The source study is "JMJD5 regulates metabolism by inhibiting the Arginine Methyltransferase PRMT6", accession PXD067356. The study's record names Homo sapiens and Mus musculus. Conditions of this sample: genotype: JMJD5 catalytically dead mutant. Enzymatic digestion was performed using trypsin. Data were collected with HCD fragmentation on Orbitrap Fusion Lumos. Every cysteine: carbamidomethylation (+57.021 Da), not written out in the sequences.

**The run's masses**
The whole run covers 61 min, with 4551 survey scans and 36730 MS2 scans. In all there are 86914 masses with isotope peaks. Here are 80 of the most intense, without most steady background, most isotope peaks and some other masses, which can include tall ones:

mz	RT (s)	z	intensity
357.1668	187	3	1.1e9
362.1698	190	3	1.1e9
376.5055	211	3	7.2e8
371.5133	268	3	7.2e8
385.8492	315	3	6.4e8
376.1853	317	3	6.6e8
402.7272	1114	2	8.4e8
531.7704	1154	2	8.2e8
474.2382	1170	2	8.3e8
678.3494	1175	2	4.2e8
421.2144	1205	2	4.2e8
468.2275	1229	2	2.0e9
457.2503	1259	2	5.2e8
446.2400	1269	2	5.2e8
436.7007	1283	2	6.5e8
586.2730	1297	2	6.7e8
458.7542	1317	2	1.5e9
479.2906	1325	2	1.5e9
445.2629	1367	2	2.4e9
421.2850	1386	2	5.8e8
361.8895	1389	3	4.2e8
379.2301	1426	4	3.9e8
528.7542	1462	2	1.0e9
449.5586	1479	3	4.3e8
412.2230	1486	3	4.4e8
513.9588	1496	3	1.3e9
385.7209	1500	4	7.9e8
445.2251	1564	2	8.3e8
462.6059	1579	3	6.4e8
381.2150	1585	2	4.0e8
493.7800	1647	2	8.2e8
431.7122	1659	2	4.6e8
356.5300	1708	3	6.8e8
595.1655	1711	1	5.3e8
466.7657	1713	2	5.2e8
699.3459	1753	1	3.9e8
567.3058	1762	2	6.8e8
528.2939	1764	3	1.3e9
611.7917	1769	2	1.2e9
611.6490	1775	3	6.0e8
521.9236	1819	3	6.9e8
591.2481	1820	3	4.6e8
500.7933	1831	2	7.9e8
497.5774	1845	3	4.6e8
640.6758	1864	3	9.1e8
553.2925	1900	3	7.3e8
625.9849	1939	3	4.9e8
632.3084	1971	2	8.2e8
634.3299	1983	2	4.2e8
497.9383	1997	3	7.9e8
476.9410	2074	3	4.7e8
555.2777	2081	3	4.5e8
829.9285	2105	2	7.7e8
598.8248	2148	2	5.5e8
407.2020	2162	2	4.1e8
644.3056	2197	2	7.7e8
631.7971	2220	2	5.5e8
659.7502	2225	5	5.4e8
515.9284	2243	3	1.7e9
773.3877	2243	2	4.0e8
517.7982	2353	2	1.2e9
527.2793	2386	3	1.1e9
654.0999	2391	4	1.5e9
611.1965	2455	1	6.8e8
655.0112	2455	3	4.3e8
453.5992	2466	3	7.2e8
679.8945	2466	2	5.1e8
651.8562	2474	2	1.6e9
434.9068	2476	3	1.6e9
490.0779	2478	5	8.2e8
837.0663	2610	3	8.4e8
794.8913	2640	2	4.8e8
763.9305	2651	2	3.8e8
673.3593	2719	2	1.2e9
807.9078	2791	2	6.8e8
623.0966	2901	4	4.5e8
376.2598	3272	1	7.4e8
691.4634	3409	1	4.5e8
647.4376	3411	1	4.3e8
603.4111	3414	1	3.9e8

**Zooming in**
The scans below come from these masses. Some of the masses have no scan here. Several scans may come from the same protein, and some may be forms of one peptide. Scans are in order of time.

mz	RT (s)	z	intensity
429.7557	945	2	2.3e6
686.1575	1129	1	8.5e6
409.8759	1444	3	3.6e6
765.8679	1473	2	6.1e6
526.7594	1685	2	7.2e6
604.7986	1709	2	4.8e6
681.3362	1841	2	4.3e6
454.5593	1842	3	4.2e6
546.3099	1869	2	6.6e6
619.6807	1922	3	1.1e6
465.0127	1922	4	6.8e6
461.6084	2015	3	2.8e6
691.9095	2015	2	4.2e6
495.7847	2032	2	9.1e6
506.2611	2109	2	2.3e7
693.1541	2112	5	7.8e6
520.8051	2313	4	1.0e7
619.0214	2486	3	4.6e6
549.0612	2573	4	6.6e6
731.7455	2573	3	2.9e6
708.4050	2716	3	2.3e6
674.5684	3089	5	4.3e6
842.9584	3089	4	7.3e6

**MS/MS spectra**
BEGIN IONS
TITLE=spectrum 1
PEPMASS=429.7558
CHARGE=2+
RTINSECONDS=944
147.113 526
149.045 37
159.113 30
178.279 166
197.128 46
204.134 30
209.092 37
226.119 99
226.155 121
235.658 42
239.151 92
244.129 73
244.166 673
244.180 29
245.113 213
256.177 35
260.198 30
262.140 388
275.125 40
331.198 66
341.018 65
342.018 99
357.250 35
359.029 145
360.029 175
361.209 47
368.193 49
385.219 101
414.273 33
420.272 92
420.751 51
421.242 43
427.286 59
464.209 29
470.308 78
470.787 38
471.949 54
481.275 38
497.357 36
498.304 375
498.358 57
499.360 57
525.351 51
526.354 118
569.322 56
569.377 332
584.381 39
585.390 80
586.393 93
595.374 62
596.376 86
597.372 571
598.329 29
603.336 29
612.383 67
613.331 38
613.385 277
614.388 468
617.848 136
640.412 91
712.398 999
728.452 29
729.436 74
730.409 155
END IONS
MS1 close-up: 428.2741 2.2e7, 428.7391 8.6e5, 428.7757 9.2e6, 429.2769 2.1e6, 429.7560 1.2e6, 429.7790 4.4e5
Identified fragments: 147.113: y1 +K, 262.140: y2 +D, 361.209: y3 +V, 603.336: y5 +EL, 256.177: b2 +VR, 385.219: b3 +E, 498.304: b4 +L, 597.372: b5 +V, 712.398: b6 +D, 244.129: y2-H2O, 245.113: y2-NH3, 239.151: b2-NH3, 368.193: b3-NH3, 481.275: b4-NH3, 470.308: a4, 569.377: a5, 420.751: precursor-H2O 2+, 421.242: precursor-NH3 2+
Peptide call: VRELVDK (confident, 98%)

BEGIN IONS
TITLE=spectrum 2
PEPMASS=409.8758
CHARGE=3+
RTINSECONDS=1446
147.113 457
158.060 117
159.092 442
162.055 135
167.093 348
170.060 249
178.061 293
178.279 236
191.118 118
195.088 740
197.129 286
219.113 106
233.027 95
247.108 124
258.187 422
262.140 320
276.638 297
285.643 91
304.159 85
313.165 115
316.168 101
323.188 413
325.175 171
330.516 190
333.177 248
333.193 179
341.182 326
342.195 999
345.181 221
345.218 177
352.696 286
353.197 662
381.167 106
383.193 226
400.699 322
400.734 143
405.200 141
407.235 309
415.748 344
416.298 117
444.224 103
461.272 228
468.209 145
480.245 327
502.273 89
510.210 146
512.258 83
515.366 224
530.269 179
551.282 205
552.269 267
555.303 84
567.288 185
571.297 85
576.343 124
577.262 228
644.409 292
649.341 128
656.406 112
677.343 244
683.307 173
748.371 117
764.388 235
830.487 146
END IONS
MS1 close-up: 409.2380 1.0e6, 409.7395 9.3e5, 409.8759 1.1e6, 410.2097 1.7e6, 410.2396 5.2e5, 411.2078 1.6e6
Identified fragments: 147.113: y1 +K, 262.140: y2 +D, 333.177: y3 +A, 167.093: y3 2+, 480.245: y4 +F, 551.282: y5 +A, 530.269: b5, 677.343: b6 +F, 748.371: b7 +A, 512.258: b5-H2O, 502.273: a5, 649.341: a6
Peptide call: TQRGSFAFADK (confident, 99%)

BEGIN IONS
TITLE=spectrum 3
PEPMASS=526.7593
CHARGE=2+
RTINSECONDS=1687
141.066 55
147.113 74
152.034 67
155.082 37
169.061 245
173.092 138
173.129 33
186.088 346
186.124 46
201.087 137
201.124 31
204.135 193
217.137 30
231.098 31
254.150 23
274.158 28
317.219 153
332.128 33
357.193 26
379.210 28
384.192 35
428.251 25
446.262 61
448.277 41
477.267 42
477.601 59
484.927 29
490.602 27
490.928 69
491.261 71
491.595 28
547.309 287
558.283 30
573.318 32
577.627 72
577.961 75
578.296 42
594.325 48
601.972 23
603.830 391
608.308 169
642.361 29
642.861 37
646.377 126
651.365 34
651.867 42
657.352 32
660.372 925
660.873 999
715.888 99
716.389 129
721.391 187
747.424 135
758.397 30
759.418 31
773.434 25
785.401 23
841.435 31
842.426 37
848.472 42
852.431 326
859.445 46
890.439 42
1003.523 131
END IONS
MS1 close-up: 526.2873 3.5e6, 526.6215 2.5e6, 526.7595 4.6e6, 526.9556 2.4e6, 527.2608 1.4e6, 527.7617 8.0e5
Identified fragments: 147.113: y1 +K, 448.277: y4 +STL, 608.308: y5 +C, 721.391: y6 +L, 852.431: y7 +M, 201.087: b2 +AE, 332.128: b3 +M, 173.092: a2
Peptide call: AEMLCSTLK (confident, 99%)

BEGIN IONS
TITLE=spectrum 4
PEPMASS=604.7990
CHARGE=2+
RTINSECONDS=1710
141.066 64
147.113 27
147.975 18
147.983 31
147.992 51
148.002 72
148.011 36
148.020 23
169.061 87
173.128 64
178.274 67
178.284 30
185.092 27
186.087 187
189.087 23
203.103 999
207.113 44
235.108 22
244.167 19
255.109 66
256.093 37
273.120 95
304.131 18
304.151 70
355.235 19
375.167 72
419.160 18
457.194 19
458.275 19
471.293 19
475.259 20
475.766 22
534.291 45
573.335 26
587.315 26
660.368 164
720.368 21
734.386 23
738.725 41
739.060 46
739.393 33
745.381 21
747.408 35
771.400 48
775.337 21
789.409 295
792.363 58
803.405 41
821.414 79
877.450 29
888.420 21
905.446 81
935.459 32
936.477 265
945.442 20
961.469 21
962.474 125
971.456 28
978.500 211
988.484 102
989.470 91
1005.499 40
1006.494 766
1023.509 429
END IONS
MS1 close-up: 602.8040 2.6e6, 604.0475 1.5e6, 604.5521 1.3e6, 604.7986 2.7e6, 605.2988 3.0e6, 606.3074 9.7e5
Identified fragments: 203.103: y2 +PS, 304.151: y3 +T, 573.335: y5 +RL, 660.368: y6 +S, 789.409: y7 +E, 936.477: y8 +F, 1023.509: y9 +S, 186.087: b2 +AN, 273.120: b3 +S, 792.363: b7, 905.446: b8 +L, 1006.494: b9 +T, 185.092: y2-H2O, 771.400: y7-H2O, 1005.499: y9-H2O, 169.061: b2-NH3, 255.109: b3-H2O, 256.093: b3-NH3, 775.337: b7-NH3, 888.420: b8-NH3, 988.484: b9-H2O, 989.470: b9-NH3, 877.450: a8, 978.500: a9, 207.113: int SF-CO, 235.108: int SF, 458.275: int SRLT
Peptide call: ANSFESRLTPS (confident, 99%)

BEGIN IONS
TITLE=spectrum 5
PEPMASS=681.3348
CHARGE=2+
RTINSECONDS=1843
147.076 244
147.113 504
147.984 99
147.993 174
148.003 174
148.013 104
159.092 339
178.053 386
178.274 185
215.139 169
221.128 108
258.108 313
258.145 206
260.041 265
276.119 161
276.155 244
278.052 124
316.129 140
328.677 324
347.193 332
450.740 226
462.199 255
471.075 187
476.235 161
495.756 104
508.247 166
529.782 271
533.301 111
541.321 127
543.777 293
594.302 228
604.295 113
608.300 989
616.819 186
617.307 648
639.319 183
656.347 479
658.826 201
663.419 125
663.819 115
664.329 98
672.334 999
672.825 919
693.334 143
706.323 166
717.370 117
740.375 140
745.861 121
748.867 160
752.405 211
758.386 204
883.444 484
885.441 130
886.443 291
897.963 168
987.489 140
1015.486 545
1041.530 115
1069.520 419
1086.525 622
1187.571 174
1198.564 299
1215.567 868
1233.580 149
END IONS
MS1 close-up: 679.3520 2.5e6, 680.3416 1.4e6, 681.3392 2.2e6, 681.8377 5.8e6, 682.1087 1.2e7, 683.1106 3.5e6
Identified fragments: 147.076: y1 +Q, 276.119: y2 +E, 462.199: y3 +W, 706.323: y5 +IM, 541.321: b4, 656.347: b5 +D, 328.677: b5 2+, 450.740: b7 2+ +IM, 543.777: b8 2+ +W, 608.300: b9 2+ +E, 258.108: y2-H2O, 639.319: b5-NH3, 752.405: b6-NH3, 883.444: b7-NH3, 1069.520: b8-NH3, 1198.564: b9-NH3, 672.334: precursor-H2O 2+, 672.825: precursor-NH3 2+, 316.129: int WE, 159.092: W immonium
Peptide call: LRRDDIMWEQ (confident, 98%)

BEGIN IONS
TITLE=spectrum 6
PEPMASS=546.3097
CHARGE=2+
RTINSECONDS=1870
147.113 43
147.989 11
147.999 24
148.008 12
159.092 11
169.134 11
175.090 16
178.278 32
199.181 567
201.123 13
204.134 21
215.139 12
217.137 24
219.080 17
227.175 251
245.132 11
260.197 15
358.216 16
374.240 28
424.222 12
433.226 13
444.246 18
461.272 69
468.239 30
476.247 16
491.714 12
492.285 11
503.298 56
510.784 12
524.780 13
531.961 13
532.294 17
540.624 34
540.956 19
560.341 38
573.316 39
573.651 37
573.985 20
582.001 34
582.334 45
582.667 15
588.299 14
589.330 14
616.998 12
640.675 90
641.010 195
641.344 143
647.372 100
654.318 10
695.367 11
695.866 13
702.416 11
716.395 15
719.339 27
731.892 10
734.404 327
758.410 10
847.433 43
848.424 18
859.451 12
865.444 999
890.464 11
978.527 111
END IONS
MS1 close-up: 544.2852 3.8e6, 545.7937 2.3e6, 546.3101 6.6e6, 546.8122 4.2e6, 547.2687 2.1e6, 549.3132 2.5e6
Identified fragments: 147.113: y1 +K, 260.197: y2 +L, 374.240: y3 +N, 461.272: y4 +S, 560.341: y5 +V, 647.372: y6 +S, 734.404: y7 +S, 865.444: y8 +M, 433.226: y8 2+, 978.527: y9 +I, 227.175: b2 +II, 358.216: b3 +M, 444.246: y4-NH3, 716.395: y7-H2O, 847.433: y8-H2O, 848.424: y8-NH3, 424.222: y8-H2O 2+, 199.181: a2, 217.137: int IM-CO, 219.080: int MS, 245.132: int IM
Peptide call: IIMSSVSNLK (confident, 99%)

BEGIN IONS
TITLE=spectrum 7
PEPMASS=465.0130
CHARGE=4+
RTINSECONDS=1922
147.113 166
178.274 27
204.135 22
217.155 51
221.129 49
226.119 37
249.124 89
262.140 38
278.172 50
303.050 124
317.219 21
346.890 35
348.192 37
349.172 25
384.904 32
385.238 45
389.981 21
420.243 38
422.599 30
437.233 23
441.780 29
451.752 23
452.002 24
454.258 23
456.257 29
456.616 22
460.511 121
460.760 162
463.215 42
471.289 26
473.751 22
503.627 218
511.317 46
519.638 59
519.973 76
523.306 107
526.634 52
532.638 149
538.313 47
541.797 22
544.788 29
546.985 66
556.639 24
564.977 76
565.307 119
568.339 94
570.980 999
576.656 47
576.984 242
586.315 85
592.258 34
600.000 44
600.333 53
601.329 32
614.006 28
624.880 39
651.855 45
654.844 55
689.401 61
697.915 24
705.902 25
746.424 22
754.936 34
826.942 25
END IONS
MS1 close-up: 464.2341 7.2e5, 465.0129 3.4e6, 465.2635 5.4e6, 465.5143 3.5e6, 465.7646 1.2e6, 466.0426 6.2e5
Identified fragments: 147.113: y1 +K, 262.140: y2 +D, 349.172: y3 +S, 463.215: y4 +N, 592.258: y5 +E, 544.788: y9 2+, 601.329: y10 2+ +L, 651.855: y11 2+ +T, 278.172: b4 2+, 385.238: b6 2+ +TL, 441.780: b7 2+ +L, 346.890: b8 3+ +R, 384.904: b9 3+ +N, 422.599: b10 3+ +I, 697.915: b11 2+ +E, 754.936: b12 2+ +N, 503.627: b12 3+, 532.638: b13 3+ +S, 570.980: b14 3+ +D, 538.313: b4-NH3, 511.317: b8-NH3 2+, 568.339: b9-NH3 2+, 624.880: b10-NH3 2+, 689.401: b11-NH3 2+, 746.424: b12-NH3 2+, 460.511: precursor-H2O 4+, 460.760: precursor-NH3 4+
Peptide call: RRLETLLRNIENSDK (confident, 99%)

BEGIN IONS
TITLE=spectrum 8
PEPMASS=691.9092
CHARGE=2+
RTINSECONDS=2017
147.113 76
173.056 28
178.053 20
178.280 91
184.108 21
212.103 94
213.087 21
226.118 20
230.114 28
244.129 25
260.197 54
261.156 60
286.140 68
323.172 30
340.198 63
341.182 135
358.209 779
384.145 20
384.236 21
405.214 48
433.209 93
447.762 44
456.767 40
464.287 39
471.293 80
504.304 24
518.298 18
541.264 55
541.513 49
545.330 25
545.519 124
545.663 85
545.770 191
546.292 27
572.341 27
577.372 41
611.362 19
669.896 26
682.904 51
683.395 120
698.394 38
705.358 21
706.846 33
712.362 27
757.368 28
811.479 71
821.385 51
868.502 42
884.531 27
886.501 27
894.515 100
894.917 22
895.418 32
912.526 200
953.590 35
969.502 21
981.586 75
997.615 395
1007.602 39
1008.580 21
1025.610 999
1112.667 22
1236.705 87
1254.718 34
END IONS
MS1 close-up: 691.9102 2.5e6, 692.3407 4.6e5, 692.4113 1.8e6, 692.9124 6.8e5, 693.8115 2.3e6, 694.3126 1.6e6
Identified fragments: 147.113: y1 +K, 261.156: y2 +N, 358.209: y3 +P, 471.293: y4 +L, 572.341: y5 +T, 886.501: y8 +NSL, 1112.667: y10 +IL, 384.236: b3 +NRI, 611.362: b5 +LN, 698.394: b6 +S, 811.479: b7 +L, 912.526: b8 +T, 456.767: b8 2+, 1025.610: b9 +L, 1236.705: b11 +PN, 244.129: y2-NH3, 340.198: y3-H2O, 341.182: y3-NH3, 894.515: b8-H2O, 447.762: b8-H2O 2+, 1007.602: b9-H2O, 1008.580: b9-NH3, 504.304: b9-H2O 2+, 884.531: a8, 997.615: a9, 682.904: precursor-H2O 2+, 683.395: precursor-NH3 2+, 184.108: int PN-CO, 212.103: int PN
Peptide call: NRILNSLTLPNK (confident, 99%)

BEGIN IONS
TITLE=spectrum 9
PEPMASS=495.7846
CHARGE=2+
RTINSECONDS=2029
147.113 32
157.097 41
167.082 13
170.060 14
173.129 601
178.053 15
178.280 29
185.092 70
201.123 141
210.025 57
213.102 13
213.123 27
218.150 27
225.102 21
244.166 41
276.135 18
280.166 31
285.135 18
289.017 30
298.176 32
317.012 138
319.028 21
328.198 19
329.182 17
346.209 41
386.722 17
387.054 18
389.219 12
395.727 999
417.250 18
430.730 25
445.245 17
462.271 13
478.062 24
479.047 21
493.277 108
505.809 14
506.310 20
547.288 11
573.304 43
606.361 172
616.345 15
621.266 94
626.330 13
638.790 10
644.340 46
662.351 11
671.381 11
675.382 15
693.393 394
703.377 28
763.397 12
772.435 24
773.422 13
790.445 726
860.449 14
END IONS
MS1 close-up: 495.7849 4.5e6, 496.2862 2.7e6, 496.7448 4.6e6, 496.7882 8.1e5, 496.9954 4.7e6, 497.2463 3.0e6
Identified fragments: 147.113: y1 +K, 218.150: y2 +A, 346.209: y3 +Q, 493.277: y4 +F, 606.361: y5 +L, 693.393: y6 +S, 790.445: y7 +P, 395.727: y7 2+, 201.123: b2 +TV, 298.176: b3 +P, 773.422: b7, 328.198: y3-H2O, 329.182: y3-NH3, 675.382: y6-H2O, 772.435: y7-H2O, 386.722: y7-H2O 2+, 280.166: b3-H2O, 173.129: a2, 157.097: int PS-CO, 167.082: int PS-H2O, 185.092: int PS, 276.135: int FQ, 389.219: int LFQ, 445.245: int PSLF, 573.304: int PSLFQ, 644.340: int PSLFQA
Peptide call: TVPSLFQAK (confident, 99%)

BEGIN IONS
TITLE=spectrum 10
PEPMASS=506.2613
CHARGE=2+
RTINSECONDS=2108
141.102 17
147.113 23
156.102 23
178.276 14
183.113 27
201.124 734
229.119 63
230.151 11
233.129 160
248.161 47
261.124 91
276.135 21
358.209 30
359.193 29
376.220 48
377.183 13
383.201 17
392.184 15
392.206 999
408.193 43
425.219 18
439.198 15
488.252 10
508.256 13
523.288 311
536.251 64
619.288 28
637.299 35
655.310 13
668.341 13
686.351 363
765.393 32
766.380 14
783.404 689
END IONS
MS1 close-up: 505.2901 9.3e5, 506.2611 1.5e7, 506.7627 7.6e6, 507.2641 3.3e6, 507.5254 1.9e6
Identified fragments: 147.113: y1 +K, 248.161: y2 +T, 376.220: y3 +Q, 523.288: y4 +F, 686.351: y5 +Y, 783.404: y6 +P, 392.206: y6 2+, 229.119: b2 +DI, 230.151: y2-H2O, 358.209: y3-H2O, 359.193: y3-NH3, 668.341: y5-H2O, 765.393: y6-H2O, 766.380: y6-NH3, 383.201: y6-H2O 2+, 201.124: a2, 233.129: int PY-CO, 261.124: int PY, 276.135: int FQ, 377.183: int FQT, 408.193: int PYF, 439.198: int YFQ, 536.251: int PYFQ, 637.299: int PYFQT
Peptide call: DIPYFQTK (confident, 99%)

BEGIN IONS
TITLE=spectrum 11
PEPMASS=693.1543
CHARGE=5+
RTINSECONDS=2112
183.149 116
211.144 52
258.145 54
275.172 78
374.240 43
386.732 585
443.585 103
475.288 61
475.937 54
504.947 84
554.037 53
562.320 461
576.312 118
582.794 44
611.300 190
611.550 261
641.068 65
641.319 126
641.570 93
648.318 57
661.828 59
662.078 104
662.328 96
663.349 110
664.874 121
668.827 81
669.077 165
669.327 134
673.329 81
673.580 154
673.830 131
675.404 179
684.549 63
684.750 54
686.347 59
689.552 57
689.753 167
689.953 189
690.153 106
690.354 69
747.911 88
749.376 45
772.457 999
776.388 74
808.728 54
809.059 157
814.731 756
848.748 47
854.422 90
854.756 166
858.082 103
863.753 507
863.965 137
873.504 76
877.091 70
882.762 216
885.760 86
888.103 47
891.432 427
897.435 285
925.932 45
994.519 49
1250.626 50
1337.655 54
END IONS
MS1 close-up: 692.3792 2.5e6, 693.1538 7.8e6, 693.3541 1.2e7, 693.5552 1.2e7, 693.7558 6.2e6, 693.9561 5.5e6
Identified fragments: 275.172: y2 +QK, 374.240: y3 +V, 475.288: y4 +T, 562.320: y5 +S, 675.404: y6 +I, 772.457: y7 +P, 386.732: y7 2+, 873.504: y8 +T, 1250.626: y11 +DDF, 1337.655: y12 +S, 669.327: y12 2+, 925.932: y16 2+, 664.874: b11 2+, 443.585: b11 3+, 475.937: b12 3+ +P, 504.947: b13 3+ +S, 863.965: b15 2+ +VD, 576.312: b15 3+, 994.519: b17 2+ +FN, 663.349: b17 3+, 776.388: b20 3+ +HSD, 814.731: b21 3+ +D, 863.753: b22 3+ +F, 897.435: b23 3+ +T, 258.145: y2-NH3, 747.911: b13-H2O 2+, 689.552: precursor-H2O 5+, 689.753: precursor-NH3 5+, 183.149: int PI-CO, 211.144: int PI, 689.953: precursor-NH3 5+ iso1, 690.153: precursor-NH3 5+ iso2, 690.354: precursor-NH3 5+ iso3
Peptide call: TSNRRIRTLTEPSVDFNHSDDFTPISTVQK (confident, 99%)

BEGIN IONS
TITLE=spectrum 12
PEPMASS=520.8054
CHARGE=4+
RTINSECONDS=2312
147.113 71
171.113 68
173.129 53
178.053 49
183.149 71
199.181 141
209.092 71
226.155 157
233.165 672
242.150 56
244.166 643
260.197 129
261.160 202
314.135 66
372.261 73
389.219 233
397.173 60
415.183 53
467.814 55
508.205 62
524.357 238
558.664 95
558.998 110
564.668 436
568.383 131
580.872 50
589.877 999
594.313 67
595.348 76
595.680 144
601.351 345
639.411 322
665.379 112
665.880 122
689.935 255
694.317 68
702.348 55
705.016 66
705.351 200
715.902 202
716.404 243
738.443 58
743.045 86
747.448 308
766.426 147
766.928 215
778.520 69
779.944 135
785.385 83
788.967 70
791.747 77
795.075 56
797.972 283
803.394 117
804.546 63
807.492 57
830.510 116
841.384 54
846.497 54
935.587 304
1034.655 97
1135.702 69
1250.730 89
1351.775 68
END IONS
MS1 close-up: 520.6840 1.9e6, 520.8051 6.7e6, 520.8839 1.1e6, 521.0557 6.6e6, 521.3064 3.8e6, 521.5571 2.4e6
Identified fragments: 147.113: y1 +K, 244.166: y2 +P, 372.261: y3 +K, 568.383: y5 +PV, 778.520: y7 +PL, 467.814: y8 2+ +R, 524.357: y9 2+ +I, 589.877: y10 2+ +M, 639.411: y11 2+ +V, 689.935: y12 2+ +T, 747.448: y13 2+ +D, 797.972: y14 2+ +T, 846.497: y15 2+ +P, 564.668: y15 3+, 261.160: b2 +FI, 389.219: b3 +Q, 702.348: b6 +PTD, 803.394: b7 +T, 226.155: y2-H2O, 738.443: y13-H2O 2+, 788.967: y14-H2O 2+, 785.385: b7-H2O, 233.165: a2, 242.150: int IQ, 314.135: int PTD, 415.183: int PTDT
Peptide call: FIQPTDTVMIRPLPVKPK (confident, 99%)

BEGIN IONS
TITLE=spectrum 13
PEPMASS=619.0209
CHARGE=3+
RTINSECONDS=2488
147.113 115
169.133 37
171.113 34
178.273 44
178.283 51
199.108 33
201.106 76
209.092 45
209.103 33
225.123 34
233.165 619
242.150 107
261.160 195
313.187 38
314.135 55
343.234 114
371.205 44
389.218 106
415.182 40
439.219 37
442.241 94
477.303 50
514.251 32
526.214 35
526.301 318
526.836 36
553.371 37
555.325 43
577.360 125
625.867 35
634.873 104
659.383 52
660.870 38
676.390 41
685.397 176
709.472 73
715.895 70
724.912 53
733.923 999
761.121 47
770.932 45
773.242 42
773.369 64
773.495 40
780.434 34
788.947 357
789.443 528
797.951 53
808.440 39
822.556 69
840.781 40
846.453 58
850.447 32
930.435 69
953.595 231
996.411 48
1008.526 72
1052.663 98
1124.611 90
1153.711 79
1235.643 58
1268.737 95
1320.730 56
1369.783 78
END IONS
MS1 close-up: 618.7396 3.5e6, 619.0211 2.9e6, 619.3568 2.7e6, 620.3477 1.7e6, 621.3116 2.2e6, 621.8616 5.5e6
Relative to scan 12, this peptide measures about 225.15 Da lighter. The peaks in common include that scan's b2, b3 and y1. Shifted by that mass, divided by the ion's charge: that scan's y5 to 343.234 (y3 here), y7 to 553.371 (y5 here), y10 2+ to 477.303 (y8 2+ here), y11 2+ to 526.836 (y9 2+ here), y12 2+ to 577.360 (y10 2+ here).
Identified fragments: 147.113: y1 +K, 343.234: y3 +PV, 553.371: y5 +PL, 709.472: y6 +R, 822.556: y7 +I, 953.595: y8 +M, 477.303: y8 2+, 1052.663: y9 +V, 526.836: y9 2+, 1153.711: y10 +T, 577.360: y10 2+, 1268.737: y11 +D, 634.873: y11 2+, 1369.783: y12 +T, 685.397: y12 2+, 733.923: y13 2+ +P, 797.951: y14 2+ +Q, 261.160: b2 +FI, 389.218: b3 +Q, 625.867: y11-H2O 2+, 676.390: y12-H2O 2+, 724.912: y13-H2O 2+, 788.947: y14-H2O 2+, 789.443: y14-NH3 2+, 371.205: b3-H2O, 233.165: a2, 171.113: int PT-CO, 199.108: int PT, 242.150: int IQ, 314.135: int PTD, 415.182: int PTDT, 514.251: int PTDTV
Peptide call: FIQPTDTVMIRPLPVK (confident, 99%)

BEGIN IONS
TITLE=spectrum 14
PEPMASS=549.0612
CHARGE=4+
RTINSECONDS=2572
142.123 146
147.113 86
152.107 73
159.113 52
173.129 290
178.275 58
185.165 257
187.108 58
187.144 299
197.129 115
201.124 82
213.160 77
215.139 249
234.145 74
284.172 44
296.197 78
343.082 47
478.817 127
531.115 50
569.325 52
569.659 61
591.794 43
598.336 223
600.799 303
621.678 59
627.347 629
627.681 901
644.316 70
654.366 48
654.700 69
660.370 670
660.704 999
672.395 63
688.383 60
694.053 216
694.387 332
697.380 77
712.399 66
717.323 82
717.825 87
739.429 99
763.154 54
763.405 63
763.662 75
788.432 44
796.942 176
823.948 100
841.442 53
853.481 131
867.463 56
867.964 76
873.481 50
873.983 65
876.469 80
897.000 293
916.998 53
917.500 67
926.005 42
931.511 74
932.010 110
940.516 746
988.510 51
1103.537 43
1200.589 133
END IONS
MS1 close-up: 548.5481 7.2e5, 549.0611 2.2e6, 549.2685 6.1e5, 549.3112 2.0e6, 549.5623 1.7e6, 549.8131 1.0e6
Identified fragments: 147.113: y1 +K, 234.145: y2 +S, 478.817: y9 2+, 739.429: y13 2+, 796.942: y14 2+ +D, 853.481: y15 2+ +L, 569.325: y15 3+, 897.000: y16 2+ +S, 598.336: y16 3+, 940.516: y17 2+ +S, 627.347: y17 3+, 660.370: y18 3+ +V, 694.053: y19 3+ +T, 215.139: b2 +LT, 867.463: b16 2+, 788.432: y14-NH3 2+, 931.511: y17-H2O 2+, 932.010: y17-NH3 2+, 197.129: b2-H2O, 296.197: b3-H2O, 187.144: a2, 159.113: int VS-CO, 173.129: int TV-CO, 185.165: int VI-CO, 187.108: int VS, 201.124: int TV, 213.160: int VI, 569.659: y15 3+ iso1, 627.681: y17 3+ iso1, 660.704: y18 3+ iso1, 694.387: y19 3+ iso1, 867.964: b16 2+ iso1
Peptide call: LTVSSLDYSRDGLARVILSK (confident, 99%)

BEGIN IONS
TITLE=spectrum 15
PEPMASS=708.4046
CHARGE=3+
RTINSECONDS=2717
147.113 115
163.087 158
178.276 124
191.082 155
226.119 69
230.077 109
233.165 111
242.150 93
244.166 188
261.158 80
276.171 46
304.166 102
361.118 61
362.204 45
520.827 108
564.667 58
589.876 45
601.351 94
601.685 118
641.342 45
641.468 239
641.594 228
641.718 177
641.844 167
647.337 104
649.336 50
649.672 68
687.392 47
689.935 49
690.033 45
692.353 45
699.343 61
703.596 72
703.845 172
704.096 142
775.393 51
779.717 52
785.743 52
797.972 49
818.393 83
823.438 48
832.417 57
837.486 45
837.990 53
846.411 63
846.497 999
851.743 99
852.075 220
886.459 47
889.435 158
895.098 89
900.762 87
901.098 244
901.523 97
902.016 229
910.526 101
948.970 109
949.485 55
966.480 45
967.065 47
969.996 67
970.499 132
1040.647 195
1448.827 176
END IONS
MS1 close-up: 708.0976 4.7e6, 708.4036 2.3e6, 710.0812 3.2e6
Relative to scan 12, the neutral mass is about 43.00 Da heavier. Recurring here: that scan's y1, y2, y10 2+, y12 2+, y14 2+, y15 2+ and y15 3+. Shifted by that mass: scan 12's b2 to 304.166.
Identified fragments: 147.113: y1 +K, 244.166: y2 +P, 589.876: y10 2+, 689.935: y12 2+ +TV, 797.972: y14 2+ +TD, 846.497: y15 2+ +P, 564.667: y15 3+, 910.526: y16 2+ +Q, 967.065: y17 2+ +I, 191.082: b1 +(carb)-F, 304.166: b2 +I, 837.486: y15-H2O 2+, 837.990: y15-NH3 2+, 901.523: y16-H2O 2+, 902.016: y16-NH3 2+, 163.087: a1, 276.171: a2
Peptide call: (carb)-FIQPTDTVMIRPLPVKPK (probable, 85%)

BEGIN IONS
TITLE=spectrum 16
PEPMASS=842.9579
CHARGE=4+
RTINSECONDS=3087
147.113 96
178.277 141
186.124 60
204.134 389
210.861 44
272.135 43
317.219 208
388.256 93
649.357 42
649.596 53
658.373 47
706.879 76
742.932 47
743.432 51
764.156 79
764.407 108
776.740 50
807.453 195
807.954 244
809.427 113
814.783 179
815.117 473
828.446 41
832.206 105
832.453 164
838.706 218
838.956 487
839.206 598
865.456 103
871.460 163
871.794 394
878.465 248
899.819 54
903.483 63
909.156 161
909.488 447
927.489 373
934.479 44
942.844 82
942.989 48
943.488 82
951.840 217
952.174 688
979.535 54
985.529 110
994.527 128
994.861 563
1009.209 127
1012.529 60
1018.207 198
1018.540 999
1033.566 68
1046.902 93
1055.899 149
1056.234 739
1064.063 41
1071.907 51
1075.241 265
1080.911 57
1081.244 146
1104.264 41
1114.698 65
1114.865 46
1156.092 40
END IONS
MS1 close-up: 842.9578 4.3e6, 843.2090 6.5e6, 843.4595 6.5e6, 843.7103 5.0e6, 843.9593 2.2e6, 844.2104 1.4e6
Identified fragments: 147.113: y1 +K, 204.134: y2 +G, 317.219: y3 +L, 388.256: y4 +A, 742.932: y14 2+, 807.453: y15 2+ +E, 814.783: y22 3+, 272.135: b2 +RD, 927.489: b8, 706.879: b12 2+, 878.465: b15 2+ +TLE, 942.989: b16 2+ +E, 809.427: b21 3+, 871.460: b23 3+ +VS, 909.156: b24 3+ +L, 951.840: b25 3+ +Q, 994.527: b26 3+ +Q, 1018.207: b27 3+ +A, 1055.899: b28 3+ +L, 186.124: y2-H2O, 934.479: b16-NH3 2+, 1012.529: b17-NH3 2+, 838.706: precursor-NH3 4+, 743.432: y14 2+ iso1, 807.954: y15 2+ iso1, 815.117: y22 3+ iso1, 838.956: precursor-NH3 4+ iso1, 839.206: precursor-NH3 4+ iso2, 871.794: b23 3+ iso1, 909.488: b24 3+ iso1, 943.488: b16 2+ iso1, 952.174: b25 3+ iso1
Peptide call: RDSQVIIDTLRDTLEERNATVVSLQQALGK (probable, 90%)

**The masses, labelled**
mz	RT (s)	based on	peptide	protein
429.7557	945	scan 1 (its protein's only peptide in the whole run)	VRELVDK	CLINT1 (rests on one peptide)
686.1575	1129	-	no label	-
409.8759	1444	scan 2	TQRGSFAFADK	STPG1
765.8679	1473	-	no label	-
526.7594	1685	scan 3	AEMLCSTLK	TRAIP
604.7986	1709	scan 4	ANSFESRLTPS	RICTOR
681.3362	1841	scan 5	LRRDDIMWEQ	CEP57L1
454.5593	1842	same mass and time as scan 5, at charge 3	LRRDDIMWEQ	CEP57L1
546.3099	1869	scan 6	IIMSSVSNLK	CEP57L1
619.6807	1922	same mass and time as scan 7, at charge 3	RRLETLLRNIENSDK	BAG2
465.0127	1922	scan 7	RRLETLLRNIENSDK	BAG2
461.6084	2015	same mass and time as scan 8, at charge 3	NRILNSLTLPNK	RICTOR
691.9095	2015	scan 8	NRILNSLTLPNK	RICTOR
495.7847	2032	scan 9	TVPSLFQAK	TRAIP
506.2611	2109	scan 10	DIPYFQTK	RICTOR
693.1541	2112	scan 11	TSNRRIRTLTEPSVDFNHSDDFTPISTVQK	RICTOR
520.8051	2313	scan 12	FIQPTDTVMIRPLPVKPK	TRAIP
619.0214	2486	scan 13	FIQPTDTVMIRPLPVK	TRAIP
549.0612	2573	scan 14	LTVSSLDYSRDGLARVILSK	RICTOR
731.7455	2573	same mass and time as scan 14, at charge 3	LTVSSLDYSRDGLARVILSK	RICTOR
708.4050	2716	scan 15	(carb)-FIQPTDTVMIRPLPVKPK	TRAIP
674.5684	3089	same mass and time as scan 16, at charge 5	RDSQVIIDTLRDTLEERNATVVSLQQALGK	TRAIP
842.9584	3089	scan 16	RDSQVIIDTLRDTLEERNATVVSLQQALGK	TRAIP

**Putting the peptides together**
- Scans 3, 9, 12, 13, 15 and 16: 5 peptides of E3 ubiquitin-protein ligase TRAIP (TRAIP, Q9BWF2). These scans cover residues 98-136, 426-443 and 454-462 of its 469 residues.
- Scans 4, 8, 10, 11 and 14: 5 peptides of Rapamycin-insensitive companion of mTOR (RICTOR, Q6R327). These scans cover residues 700-719, 1096-1107, 1126-1155, 1368-1378 and 1441-1448 of its 1708 residues.
- Scans 5 and 6: 2 peptides of Centrosomal protein CEP57L1 (CEP57L1, Q8IYX8). These scans cover residues 229-238 and 451-460 of its 460 residues.